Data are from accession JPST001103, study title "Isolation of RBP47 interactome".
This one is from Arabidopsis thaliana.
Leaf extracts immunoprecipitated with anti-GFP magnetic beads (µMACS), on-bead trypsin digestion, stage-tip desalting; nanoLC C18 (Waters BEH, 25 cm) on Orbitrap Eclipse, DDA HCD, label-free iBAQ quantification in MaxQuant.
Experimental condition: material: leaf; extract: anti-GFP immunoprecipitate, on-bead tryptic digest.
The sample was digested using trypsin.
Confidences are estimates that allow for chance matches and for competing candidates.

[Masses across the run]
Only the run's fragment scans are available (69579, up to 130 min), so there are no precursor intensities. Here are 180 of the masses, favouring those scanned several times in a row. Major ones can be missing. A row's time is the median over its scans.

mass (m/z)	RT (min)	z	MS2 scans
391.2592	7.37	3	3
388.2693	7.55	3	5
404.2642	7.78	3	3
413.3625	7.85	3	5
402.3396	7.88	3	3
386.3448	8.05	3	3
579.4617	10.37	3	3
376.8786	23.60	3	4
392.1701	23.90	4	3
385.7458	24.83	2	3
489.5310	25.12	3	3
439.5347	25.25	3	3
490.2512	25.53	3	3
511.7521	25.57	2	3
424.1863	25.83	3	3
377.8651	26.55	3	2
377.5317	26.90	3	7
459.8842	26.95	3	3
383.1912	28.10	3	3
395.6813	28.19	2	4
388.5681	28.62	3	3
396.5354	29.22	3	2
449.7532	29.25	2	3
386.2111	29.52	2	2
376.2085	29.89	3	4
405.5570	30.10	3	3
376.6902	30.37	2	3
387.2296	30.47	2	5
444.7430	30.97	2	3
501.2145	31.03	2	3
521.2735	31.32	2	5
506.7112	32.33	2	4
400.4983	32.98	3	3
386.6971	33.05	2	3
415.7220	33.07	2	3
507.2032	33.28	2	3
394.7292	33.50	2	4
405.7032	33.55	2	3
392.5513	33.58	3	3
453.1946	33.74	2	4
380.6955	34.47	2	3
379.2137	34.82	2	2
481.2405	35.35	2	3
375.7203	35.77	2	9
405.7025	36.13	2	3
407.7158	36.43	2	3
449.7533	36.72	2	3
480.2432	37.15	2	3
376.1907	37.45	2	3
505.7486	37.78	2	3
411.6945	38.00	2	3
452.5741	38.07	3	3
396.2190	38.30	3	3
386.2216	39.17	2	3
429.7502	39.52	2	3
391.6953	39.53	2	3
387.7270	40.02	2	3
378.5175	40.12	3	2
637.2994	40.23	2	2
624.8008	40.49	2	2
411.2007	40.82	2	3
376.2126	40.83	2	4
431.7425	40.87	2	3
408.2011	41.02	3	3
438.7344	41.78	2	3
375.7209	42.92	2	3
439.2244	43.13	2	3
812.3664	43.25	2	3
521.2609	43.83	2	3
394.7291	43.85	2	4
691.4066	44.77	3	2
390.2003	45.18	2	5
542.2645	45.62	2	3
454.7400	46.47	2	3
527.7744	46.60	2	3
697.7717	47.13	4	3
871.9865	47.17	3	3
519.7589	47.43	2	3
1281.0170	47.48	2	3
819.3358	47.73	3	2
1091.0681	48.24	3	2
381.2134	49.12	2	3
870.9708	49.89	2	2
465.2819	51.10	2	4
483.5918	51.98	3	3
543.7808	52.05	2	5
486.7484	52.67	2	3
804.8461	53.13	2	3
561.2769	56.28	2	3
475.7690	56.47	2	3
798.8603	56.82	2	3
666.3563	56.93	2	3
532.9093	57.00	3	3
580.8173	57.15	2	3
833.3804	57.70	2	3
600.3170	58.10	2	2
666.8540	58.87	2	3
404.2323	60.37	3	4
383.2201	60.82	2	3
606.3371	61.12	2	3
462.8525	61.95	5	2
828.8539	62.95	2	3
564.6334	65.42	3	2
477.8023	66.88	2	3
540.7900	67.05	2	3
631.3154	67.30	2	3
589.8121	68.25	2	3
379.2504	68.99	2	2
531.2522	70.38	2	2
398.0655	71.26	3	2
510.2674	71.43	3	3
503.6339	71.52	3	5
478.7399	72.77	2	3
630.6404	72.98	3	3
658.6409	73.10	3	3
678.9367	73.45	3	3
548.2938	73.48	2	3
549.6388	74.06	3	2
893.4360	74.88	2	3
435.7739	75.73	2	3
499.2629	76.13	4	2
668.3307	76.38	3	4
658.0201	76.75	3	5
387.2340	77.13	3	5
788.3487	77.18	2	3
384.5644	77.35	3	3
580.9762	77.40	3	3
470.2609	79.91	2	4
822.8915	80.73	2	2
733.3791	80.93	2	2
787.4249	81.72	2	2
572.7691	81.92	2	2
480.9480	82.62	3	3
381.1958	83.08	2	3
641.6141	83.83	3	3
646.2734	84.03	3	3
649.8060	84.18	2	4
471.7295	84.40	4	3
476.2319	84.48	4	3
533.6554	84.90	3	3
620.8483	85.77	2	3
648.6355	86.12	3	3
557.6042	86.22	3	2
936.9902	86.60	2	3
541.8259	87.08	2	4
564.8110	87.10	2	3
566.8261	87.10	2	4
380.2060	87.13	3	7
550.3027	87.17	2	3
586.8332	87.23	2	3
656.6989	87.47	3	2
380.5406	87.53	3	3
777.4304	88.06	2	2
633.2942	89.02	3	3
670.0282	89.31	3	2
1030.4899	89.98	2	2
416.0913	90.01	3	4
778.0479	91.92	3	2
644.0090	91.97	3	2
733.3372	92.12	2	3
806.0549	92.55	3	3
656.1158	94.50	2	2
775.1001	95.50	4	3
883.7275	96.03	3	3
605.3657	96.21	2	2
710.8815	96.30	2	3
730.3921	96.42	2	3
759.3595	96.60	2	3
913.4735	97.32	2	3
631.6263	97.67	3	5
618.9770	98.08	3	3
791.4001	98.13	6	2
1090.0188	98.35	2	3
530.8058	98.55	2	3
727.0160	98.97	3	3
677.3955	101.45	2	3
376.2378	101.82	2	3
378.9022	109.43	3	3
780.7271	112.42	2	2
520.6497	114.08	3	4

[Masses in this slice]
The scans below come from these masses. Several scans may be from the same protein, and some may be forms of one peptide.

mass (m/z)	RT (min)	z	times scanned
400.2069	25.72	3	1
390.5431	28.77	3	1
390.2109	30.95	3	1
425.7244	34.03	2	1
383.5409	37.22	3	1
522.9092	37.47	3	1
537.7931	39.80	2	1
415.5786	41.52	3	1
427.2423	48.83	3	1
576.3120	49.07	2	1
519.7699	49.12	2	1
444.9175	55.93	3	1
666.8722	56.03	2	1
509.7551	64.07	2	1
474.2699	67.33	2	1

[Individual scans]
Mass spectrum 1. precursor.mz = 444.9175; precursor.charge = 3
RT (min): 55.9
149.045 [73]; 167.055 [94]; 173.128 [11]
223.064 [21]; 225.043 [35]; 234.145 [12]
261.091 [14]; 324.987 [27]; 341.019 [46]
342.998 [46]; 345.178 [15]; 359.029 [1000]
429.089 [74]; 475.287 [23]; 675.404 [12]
Suggested sequence: GKLETESLLQSK
P(correct): 0.90
Not ruled out: none
Source protein: Chloroplast stem-loop binding protein of 41 kDa b, chloroplastic (CSP41B, Q9SA52)
Peak annotations: 475.287 (y4); 345.178 (y3-NH3); 675.404 (y6); 234.145 (y2)

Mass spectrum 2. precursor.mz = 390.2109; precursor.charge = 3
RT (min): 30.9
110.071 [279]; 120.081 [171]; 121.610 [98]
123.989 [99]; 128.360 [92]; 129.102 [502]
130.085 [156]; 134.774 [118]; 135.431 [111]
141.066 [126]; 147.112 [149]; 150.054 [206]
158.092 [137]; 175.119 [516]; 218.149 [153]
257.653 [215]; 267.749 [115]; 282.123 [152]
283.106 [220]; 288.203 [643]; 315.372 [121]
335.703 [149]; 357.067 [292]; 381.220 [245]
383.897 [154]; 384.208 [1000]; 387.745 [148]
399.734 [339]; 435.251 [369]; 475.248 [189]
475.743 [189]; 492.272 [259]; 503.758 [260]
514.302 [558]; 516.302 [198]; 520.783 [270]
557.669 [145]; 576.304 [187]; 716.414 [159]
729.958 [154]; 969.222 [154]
Suggested sequence: QGNAQRPEIR
P(correct): 0.99
Not ruled out: none
Source protein: Vacuolar protein sorting-associated protein 41 homolog (VPS41, P93043)
Peak annotations: 384.208 (precursor-H2O^3); 288.203 (y2); 514.302 (y4); 175.119 (y1); 435.251 (y7^2); 399.734 (y6^2); 520.783 (y9^2); 492.272 (y8^2); 283.106 (b3-NH3); 257.653 (y4^2); 282.123 (b3-H2O); 335.703 (y5^2); 158.092 (a2)

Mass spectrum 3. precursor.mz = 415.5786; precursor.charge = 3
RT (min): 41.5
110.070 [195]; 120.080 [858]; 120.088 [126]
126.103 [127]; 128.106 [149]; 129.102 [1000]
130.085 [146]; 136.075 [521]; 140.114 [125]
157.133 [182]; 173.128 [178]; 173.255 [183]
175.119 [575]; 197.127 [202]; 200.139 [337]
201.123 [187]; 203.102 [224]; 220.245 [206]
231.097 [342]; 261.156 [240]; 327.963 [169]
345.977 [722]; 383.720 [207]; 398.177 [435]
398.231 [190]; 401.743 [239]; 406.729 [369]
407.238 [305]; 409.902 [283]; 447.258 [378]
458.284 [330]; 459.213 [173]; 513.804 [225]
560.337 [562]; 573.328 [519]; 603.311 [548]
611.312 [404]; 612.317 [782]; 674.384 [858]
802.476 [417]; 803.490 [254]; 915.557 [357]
Suggested sequence: VTELKEELKR
P(correct): 0.99
Not ruled out: none
Source protein: SAP domain-containing protein (C24_LOCUS20727, A0A5S9Y107)
Peak annotations: 674.384 (y5); 175.119 (y1); 573.328 (y9^2); 802.476 (y6); 915.557 (y7); 200.139 (y3-NH3^2); 458.284 (y7^2); 409.902 (precursor-NH3^3); 401.743 (y6^2); 513.804 (y8-H2O^2); 201.123 (b2); 173.128 (a2)

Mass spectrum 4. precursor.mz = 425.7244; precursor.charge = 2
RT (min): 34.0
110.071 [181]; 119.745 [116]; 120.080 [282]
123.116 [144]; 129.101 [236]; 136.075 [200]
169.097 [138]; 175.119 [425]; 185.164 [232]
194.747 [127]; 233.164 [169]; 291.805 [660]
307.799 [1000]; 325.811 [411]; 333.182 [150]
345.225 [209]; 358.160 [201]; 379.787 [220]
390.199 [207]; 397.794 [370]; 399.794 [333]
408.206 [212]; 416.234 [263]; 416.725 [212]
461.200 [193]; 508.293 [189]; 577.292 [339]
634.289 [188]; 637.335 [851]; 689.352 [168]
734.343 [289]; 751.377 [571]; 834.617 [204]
Suggested sequence: VNEYVAR
P(correct): 0.98
Not ruled out: none
Source protein: ATP-dependent zinc metalloprotease FTSH 12, chloroplastic (FTSH12, Q9SAJ3)
Peak annotations: 637.335 (y5); 751.377 (y6); 175.119 (y1); 734.343 (y6-NH3); 416.725 (precursor-H2O^2); 345.225 (y3); 136.075 (Y immonium); 508.293 (y4)

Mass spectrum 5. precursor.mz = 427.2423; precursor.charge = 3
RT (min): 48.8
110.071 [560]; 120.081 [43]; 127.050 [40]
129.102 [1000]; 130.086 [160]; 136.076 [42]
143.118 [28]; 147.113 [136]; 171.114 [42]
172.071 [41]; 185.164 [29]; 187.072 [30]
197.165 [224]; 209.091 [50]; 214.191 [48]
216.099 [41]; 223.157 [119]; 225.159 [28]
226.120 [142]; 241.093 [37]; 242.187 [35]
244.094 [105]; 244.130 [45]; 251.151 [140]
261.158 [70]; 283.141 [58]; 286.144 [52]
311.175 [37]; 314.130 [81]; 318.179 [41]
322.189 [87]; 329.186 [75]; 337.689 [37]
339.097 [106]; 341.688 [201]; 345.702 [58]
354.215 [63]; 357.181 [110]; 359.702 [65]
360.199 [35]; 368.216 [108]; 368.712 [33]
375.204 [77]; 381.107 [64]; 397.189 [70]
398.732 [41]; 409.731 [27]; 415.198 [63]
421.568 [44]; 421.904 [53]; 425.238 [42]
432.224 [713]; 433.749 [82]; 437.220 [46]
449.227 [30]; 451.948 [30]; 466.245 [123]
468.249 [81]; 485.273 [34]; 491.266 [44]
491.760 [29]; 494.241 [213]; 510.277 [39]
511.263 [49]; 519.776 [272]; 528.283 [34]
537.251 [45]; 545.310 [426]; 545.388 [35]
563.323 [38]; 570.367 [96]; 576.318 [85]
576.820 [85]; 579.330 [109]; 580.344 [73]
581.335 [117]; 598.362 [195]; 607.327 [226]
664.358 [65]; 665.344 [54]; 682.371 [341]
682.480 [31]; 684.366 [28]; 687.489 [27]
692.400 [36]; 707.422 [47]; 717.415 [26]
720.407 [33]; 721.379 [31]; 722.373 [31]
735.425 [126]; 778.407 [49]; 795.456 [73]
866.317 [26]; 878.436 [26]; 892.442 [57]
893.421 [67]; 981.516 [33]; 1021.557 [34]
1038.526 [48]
Suggested sequence: KIGDALHIGGGNK
P(correct): 0.99
Not ruled out: none
Source protein: Dehydrin HIRD11 (HIRD11, Q9SLJ2)
Peak annotations: 129.102 (y1-H2O); 432.224 (y5); 110.071 (H immonium); 545.310 (y6); 682.371 (y7); 519.776 (y11^2); 341.688 (y7^2); 598.362 (b6); 130.086 (y1-NH3); 251.151 (int LH); 147.113 (y1); 735.425 (b7); 223.157 (int LH-CO); 581.335 (b6-NH3); 357.181 (int IGDA); 368.216 (b7^2); 244.094 (int GDA); 570.367 (a6); 322.189 (int ALH); 576.318 (y12^2); 576.820 (y12^2 isotope); 433.749 (y9^2); 468.249 (b5-NH3); 375.204 (y4); 795.456 (y8); 580.344 (b6-H2O); 261.158 (y2); 359.702 (b7-NH3^2); 415.198 (y5-NH3); 665.344 (y7-NH3); 421.904 (precursor-NH3^3 isotope); 286.144 (int IGD); 511.263 (y11-NH3^2); 1038.526 (y11); 214.191 (a2); 707.422 (a7); 437.220 (int DALH); 244.130 (y2-NH3); 421.568 (precursor-NH3^3); 491.266 (y10^2); 171.114 (int IG); 425.238 (y9-NH3^2); 318.179 (y3); 242.187 (b2); 485.273 (b5); 528.283 (y6-NH3); 981.516 (y10); 187.072 (int DA); 225.159 (b2-NH3); 143.118 (int IG-CO); 717.415 (b7-H2O)

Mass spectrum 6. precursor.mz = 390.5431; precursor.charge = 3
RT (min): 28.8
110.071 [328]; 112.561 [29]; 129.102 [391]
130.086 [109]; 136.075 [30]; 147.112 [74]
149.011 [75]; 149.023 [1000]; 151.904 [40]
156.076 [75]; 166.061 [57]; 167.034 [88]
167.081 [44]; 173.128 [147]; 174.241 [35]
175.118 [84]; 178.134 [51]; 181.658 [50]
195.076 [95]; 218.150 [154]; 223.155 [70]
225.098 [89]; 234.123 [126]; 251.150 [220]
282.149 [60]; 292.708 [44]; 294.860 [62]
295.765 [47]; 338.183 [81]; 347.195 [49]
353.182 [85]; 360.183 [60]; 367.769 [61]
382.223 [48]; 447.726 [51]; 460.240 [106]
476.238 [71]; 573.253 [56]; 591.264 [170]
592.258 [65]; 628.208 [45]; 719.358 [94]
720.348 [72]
Suggested sequence: LHSIKDEEAK
P(correct): 0.99
Not ruled out: none
Source protein: Small ribosomal subunit protein eS4z (RPS4A, Q93VH9) (or a close relative)
Peak annotations: 129.102 (y1-H2O); 110.071 (H immonium); 251.150 (b2); 591.264 (y5); 218.150 (y2); 130.086 (y1-NH3); 460.240 (y8^2); 719.358 (y6); 338.183 (b3); 147.112 (y1); 476.238 (y4); 223.155 (a2); 360.183 (y6^2); 573.253 (y5-H2O); 347.195 (y3)

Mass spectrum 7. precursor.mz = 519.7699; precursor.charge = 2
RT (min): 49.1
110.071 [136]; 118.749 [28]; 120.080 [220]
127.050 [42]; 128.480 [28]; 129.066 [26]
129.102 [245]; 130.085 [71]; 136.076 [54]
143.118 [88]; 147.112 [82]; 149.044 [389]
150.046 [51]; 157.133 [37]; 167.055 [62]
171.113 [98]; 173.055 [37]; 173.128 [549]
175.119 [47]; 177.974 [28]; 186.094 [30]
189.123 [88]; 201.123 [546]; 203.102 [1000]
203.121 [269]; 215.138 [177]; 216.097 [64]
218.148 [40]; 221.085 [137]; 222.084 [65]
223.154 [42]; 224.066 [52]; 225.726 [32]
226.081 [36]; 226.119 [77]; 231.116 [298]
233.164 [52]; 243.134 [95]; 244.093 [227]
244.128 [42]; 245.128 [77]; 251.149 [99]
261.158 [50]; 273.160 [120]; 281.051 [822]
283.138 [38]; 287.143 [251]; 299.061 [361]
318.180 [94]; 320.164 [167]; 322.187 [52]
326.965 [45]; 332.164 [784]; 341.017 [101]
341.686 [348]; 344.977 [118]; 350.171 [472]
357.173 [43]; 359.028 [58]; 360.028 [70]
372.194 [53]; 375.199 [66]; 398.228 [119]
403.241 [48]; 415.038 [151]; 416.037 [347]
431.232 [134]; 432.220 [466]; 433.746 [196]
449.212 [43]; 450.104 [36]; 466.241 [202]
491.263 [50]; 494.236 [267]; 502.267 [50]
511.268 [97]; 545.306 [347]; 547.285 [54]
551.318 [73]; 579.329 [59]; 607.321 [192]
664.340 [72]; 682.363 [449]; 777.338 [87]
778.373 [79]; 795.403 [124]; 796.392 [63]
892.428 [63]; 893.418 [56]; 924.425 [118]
Against scan 5, the neutral mass is about 241.18 Da lighter. The peaks in common include that scan's y3, y4, y5, y6, y7, y7^2, y9^2 and y10^2. Shifted by that mass: scan 5's b5 to 244.093 (b3 here), b6 to 357.173 (b4 here), b7 to 494.236 (b5 here).
Suggested sequence: GDALHIGGGNK
P(correct): 0.99
Not ruled out: none
Source protein: Dehydrin HIRD11 (HIRD11, Q9SLJ2)
Peak annotations: 432.220 (y5); 682.363 (y7); 341.686 (y7^2); 545.306 (y6); 494.236 (b5); 129.102 (y1-H2O); 244.093 (b3); 466.241 (a5); 433.746 (y9^2); 607.321 (b6); 110.071 (H immonium); 273.160 (y6^2); 398.228 (y8^2); 318.180 (y3); 147.112 (y1); 664.340 (b7); 130.085 (y1-NH3); 375.199 (y4); 216.097 (a3); 892.428 (b10); 579.329 (a6); 322.187 (int ALH); 261.158 (y2); 491.263 (y10^2); 357.173 (b4); 244.128 (y2-NH3); 173.055 (b2); 226.081 (b3-H2O)

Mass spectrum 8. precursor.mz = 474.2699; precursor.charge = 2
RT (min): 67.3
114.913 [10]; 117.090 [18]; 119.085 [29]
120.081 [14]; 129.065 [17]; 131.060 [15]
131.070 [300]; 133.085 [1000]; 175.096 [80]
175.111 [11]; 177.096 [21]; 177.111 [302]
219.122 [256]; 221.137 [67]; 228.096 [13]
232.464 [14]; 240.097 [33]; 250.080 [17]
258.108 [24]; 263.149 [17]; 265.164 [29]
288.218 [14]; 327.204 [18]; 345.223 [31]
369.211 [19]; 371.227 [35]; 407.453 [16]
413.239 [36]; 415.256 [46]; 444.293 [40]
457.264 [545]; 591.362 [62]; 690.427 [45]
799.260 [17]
Suggested sequence: EQVFVLGR
P(correct): 0.90
Not ruled out: none
Source protein: Vacuolar protein sorting-associated protein 41 homolog (VPS41, P93043)
Peak annotations: 591.362 (y5); 690.427 (y6); 444.293 (y4); 240.097 (b2-H2O); 345.223 (y3); 258.108 (b2); 120.081 (F immonium)

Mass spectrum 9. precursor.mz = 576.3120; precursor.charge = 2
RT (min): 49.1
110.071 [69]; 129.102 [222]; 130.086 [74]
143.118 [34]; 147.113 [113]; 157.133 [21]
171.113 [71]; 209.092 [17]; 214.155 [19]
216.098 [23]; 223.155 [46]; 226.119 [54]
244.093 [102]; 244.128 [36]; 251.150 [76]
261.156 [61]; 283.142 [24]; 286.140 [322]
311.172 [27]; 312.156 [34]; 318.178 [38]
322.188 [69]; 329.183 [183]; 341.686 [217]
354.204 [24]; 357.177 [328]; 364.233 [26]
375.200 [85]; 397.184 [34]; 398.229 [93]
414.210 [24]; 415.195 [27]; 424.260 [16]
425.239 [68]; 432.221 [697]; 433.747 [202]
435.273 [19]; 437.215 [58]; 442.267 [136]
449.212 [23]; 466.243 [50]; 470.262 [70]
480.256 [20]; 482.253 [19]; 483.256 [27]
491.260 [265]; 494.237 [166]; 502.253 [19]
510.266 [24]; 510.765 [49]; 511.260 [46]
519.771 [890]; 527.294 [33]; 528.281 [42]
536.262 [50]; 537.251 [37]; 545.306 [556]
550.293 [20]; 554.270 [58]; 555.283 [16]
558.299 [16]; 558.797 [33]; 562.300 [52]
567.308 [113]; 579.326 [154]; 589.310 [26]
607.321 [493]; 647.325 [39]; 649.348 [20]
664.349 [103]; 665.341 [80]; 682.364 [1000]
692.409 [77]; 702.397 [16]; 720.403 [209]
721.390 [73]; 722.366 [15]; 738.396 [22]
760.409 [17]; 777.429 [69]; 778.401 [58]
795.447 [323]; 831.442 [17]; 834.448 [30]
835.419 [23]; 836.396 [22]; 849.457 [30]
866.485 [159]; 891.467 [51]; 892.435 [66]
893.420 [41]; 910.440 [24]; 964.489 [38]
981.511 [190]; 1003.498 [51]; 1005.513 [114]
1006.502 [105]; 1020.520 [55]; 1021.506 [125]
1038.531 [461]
Compared with scan 7, this peptide measures about 113.08 Da heavier. Shared peaks include that scan's y4, y5, y6, y7, y7^2, y8^2, y9^2 and y10^2. Moved by the same mass: scan 7's b2 to 286.140 (b3 here), b3 to 357.177 (b4 here), b4 to 470.262 (b5 here), b5 to 607.321 (b6 here), b6 to 720.403 (b7 here).
Suggested sequence: IGDALHIGGGNK
P(correct): 0.99
Not ruled out: none
Source protein: Dehydrin HIRD11 (HIRD11, Q9SLJ2)
Peak annotations: 682.364 (y7); 519.771 (y11^2); 432.221 (y5); 545.306 (y6); 607.321 (b6); 1038.531 (y11); 357.177 (b4); 795.447 (y8); 286.140 (b3); 491.260 (y10^2); 129.102 (y1-H2O); 341.686 (y7^2); 720.403 (b7); 433.747 (y9^2); 981.511 (y10); 329.183 (a4); 866.485 (y9); 579.326 (a6); 442.267 (a5); 1021.506 (y11-NH3); 1005.513 (b11); 567.308 (precursor-H2O^2); 147.113 (y1); 244.093 (int GDA); 398.229 (y8^2); 375.200 (y4); 665.341 (y7-NH3); 692.409 (a7); 251.150 (int LH); 130.086 (y1-NH3); 171.113 (b2); 470.262 (b5); 322.188 (int ALH); 110.071 (H immonium); 777.429 (b8); 261.156 (y2); 437.215 (int DALH); 1020.520 (y11-H2O); 891.467 (b10); 510.765 (y11-H2O^2); 511.260 (y11-NH3^2); 223.155 (int LH-CO); 528.281 (y6-NH3); 964.489 (y10-NH3); 318.178 (y3); 244.128 (y2-NH3); 143.118 (a2); 834.448 (b9); 849.457 (y9-NH3); 415.195 (y5-NH3); 364.233 (int LHI); 589.310 (b6-H2O); 482.253 (y10-H2O^2); 435.273 (int ALHI); 702.397 (b7-H2O)

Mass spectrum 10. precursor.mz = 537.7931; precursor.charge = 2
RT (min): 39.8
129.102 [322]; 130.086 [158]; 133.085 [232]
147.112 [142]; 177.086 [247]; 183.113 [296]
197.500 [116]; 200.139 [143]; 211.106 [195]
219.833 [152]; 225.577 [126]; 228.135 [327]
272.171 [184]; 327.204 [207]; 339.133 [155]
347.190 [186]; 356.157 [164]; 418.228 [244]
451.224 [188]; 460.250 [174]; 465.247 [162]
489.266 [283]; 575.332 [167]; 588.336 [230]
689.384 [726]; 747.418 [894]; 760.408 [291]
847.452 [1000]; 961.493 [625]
Suggested sequence: INSATVAAAEK
P(correct): 0.99
Not ruled out: none
Source protein: SAP domain-containing protein (C24_LOCUS20727, A0A5S9Y107)
Peak annotations: 847.452 (y9); 689.384 (y7); 961.493 (y10); 228.135 (b2); 129.102 (y1-H2O); 760.408 (y8); 489.266 (y5); 418.228 (y4); 588.336 (y6); 211.106 (b2-NH3); 347.190 (y3); 130.086 (y1-NH3); 200.139 (a2); 147.112 (y1)

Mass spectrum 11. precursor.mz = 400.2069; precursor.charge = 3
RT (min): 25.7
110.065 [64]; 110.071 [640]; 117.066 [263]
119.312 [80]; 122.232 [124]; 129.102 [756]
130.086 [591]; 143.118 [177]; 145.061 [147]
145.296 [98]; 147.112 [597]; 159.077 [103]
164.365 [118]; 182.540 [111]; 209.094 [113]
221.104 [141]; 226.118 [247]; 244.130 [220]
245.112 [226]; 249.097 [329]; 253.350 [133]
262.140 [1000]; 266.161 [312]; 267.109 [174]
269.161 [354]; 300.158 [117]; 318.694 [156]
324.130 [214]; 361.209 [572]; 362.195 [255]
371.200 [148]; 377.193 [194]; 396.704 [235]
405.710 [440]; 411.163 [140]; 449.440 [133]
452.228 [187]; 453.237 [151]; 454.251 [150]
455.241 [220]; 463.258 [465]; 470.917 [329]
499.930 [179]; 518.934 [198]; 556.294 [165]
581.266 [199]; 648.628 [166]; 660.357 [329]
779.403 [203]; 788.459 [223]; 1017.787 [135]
Suggested sequence: SGEHKEGIVDK
P(correct): 0.99
Not ruled out: none
Source protein: Dehydrin HIRD11 (HIRD11, Q9SLJ2)
Peak annotations: 262.140 (y2); 129.102 (y1-H2O); 110.071 (H immonium); 147.112 (y1); 130.086 (y1-NH3); 361.209 (y3); 463.258 (y8^2); 660.357 (y6); 249.097 (int EH-H2O); 266.161 (y5^2); 117.066 (a2); 245.112 (y2-NH3); 788.459 (y7); 244.130 (y2-H2O); 324.130 (int GEH); 452.228 (int GEHK); 267.109 (int EH); 556.294 (y10^2); 454.251 (y8-H2O^2); 145.061 (b2); 411.163 (b4); 300.158 (int EGI)

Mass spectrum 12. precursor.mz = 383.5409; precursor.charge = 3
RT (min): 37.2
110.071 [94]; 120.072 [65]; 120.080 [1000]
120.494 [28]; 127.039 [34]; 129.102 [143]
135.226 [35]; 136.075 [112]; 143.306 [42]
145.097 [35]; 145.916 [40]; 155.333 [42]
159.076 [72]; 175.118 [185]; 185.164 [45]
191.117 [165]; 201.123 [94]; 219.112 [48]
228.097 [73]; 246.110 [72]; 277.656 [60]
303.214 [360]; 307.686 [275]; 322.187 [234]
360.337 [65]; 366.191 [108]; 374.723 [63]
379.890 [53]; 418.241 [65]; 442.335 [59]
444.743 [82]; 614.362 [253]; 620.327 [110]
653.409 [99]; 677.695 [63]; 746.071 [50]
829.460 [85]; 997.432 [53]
Suggested sequence: FATGSAPVDKR
P(correct): 0.99
Not ruled out: none
Source protein: Pre-rRNA-processing ESF1-like protein (At3g01160, Q9MAC6)
Peak annotations: 120.080 (F immonium); 303.214 (y2); 307.686 (y5^2); 614.362 (y5); 175.118 (y1); 191.117 (a2); 829.460 (y8); 228.097 (int TGS-H2O); 159.076 (int TG); 246.110 (int TGS); 418.241 (y3); 219.112 (b2)

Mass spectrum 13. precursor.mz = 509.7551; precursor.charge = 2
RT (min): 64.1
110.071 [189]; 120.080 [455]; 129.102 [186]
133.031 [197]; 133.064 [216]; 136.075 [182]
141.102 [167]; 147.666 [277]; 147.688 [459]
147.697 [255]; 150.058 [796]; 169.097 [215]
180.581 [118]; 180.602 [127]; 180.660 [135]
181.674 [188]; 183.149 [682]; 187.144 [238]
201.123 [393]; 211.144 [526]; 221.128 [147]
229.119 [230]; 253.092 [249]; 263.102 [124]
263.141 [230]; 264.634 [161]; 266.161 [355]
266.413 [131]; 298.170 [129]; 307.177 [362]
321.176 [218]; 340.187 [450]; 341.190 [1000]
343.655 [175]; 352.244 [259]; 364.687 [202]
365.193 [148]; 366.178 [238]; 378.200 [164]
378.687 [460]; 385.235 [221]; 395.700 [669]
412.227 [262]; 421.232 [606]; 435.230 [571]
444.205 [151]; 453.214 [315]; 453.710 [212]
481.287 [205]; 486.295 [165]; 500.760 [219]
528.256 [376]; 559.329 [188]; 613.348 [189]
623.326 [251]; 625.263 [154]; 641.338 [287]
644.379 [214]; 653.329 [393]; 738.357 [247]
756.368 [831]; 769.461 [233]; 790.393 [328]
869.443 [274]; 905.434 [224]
Suggested sequence: IDHKFDLM
P(correct): 0.98
Not ruled out: none
Source protein: Tubulin alpha-2 chain (TUBA2, B9DGT7) (or a close relative)
Peak annotations: 756.368 (b6); 150.058 (y1); 395.700 (y6^2); 435.230 (b7^2); 378.687 (b6^2); 120.080 (F immonium); 653.329 (y5); 201.123 (a2); 528.256 (int DHKF); 266.161 (int HK); 790.393 (y6); 453.214 (y7^2); 641.338 (b5); 869.443 (b7); 623.326 (b5-H2O); 253.092 (int DH); 738.357 (b6-H2O); 366.178 (b3); 229.119 (b2); 263.141 (y2); 905.434 (y7); 321.176 (b5^2); 110.071 (H immonium); 613.348 (a5); 444.205 (y7-H2O^2); 263.102 (int FD)

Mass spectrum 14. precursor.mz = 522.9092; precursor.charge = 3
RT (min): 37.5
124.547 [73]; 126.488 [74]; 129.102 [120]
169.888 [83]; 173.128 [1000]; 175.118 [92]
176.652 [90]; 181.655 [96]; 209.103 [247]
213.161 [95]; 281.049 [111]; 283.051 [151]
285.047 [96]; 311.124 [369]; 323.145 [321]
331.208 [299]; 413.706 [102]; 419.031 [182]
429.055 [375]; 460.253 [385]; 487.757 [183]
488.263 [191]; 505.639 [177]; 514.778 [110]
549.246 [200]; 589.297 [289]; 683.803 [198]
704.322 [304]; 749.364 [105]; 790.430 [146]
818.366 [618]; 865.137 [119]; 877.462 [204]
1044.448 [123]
Suggested sequence: SIAHNPENDEEGVR
P(correct): 0.99
Not ruled out: none
Source protein: Protein IWS1 homolog 1 (IWS1, F4ICK8)
Peak annotations: 173.128 (a2); 818.366 (y7); 460.253 (y4); 323.145 (int AHN); 704.322 (y6); 331.208 (y3); 589.297 (y5); 209.103 (int AH); 683.803 (y12^2); 1044.448 (y9); 749.364 (b7); 175.118 (y1)

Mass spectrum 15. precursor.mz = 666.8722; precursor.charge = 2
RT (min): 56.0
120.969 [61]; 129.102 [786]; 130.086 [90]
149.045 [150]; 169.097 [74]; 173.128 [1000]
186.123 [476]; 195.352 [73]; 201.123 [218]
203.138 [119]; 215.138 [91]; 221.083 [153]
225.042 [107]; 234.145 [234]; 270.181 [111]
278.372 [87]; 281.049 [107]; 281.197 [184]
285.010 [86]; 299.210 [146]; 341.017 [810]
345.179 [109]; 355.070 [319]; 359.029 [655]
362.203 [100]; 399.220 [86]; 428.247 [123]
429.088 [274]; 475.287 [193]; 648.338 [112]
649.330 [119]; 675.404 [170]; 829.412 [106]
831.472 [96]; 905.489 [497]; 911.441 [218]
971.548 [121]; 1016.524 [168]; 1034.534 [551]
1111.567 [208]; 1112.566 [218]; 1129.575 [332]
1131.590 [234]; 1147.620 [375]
The same neutral mass as scan 1, at another charge and at about the same time. Recurring here: scan 1's y2, y4 and y6.
Suggested sequence: GKLETESLLQSK
P(correct): 0.99
Not ruled out: none
Source protein: Chloroplast stem-loop binding protein of 41 kDa b, chloroplastic (CSP41B, Q9SA52)
Peak annotations: 129.102 (y1-H2O); 1034.534 (y9); 905.489 (y8); 186.123 (b2); 1147.620 (y10); 234.145 (y2); 475.287 (y4); 281.197 (b3-H2O); 675.404 (y6); 1016.524 (y9-H2O); 299.210 (b3); 428.247 (b4); 971.548 (b9); 345.179 (y3-NH3); 362.203 (y3); 130.086 (y1-NH3); 169.097 (b2-NH3)

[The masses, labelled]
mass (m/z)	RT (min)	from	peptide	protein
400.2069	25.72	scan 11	SGEHKEGIVDK	HIRD11
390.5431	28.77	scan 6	LHSIKDEEAK	RPS4A (or a close relative)
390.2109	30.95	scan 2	QGNAQRPEIR	VPS41
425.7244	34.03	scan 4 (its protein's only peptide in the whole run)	VNEYVAR	FTSH12 (rests on one peptide)
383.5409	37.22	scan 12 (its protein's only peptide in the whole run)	FATGSAPVDKR	Pre-rRNA-processing ESF1-like protein (Q9MAC6) (rests on one peptide)
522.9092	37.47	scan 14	SIAHNPENDEEGVR	IWS1
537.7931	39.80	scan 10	INSATVAAAEK	SAP domain-containing protein (A0A5S9Y107)
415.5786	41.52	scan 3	VTELKEELKR	SAP domain-containing protein (A0A5S9Y107)
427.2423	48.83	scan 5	KIGDALHIGGGNK	HIRD11
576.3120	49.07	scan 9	IGDALHIGGGNK	HIRD11
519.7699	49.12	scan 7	GDALHIGGGNK	HIRD11
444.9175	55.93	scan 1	GKLETESLLQSK	CSP41B
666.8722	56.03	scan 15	GKLETESLLQSK	CSP41B
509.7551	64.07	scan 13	IDHKFDLM	TUBA2 (or a close relative)
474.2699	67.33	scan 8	EQVFVLGR	VPS41

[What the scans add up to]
- Scans 2 and 8: 2 peptides of Vacuolar protein sorting-associated protein 41 homolog (VPS41, P93043). These scans cover residues 327-336 and 712-719 of its 980 residues.
- Scans 3 and 10: 2 peptides of SAP domain-containing protein (C24_LOCUS20727, A0A5S9Y107). These scans cover residues 19-28 and 58-68 of its 635 residues.
- Scans 5, 7, 9 and 11: 4 peptides of Dehydrin HIRD11 (HIRD11, Q9SLJ2). These scans cover residues 7-19 and 38-48 of its 98 residues.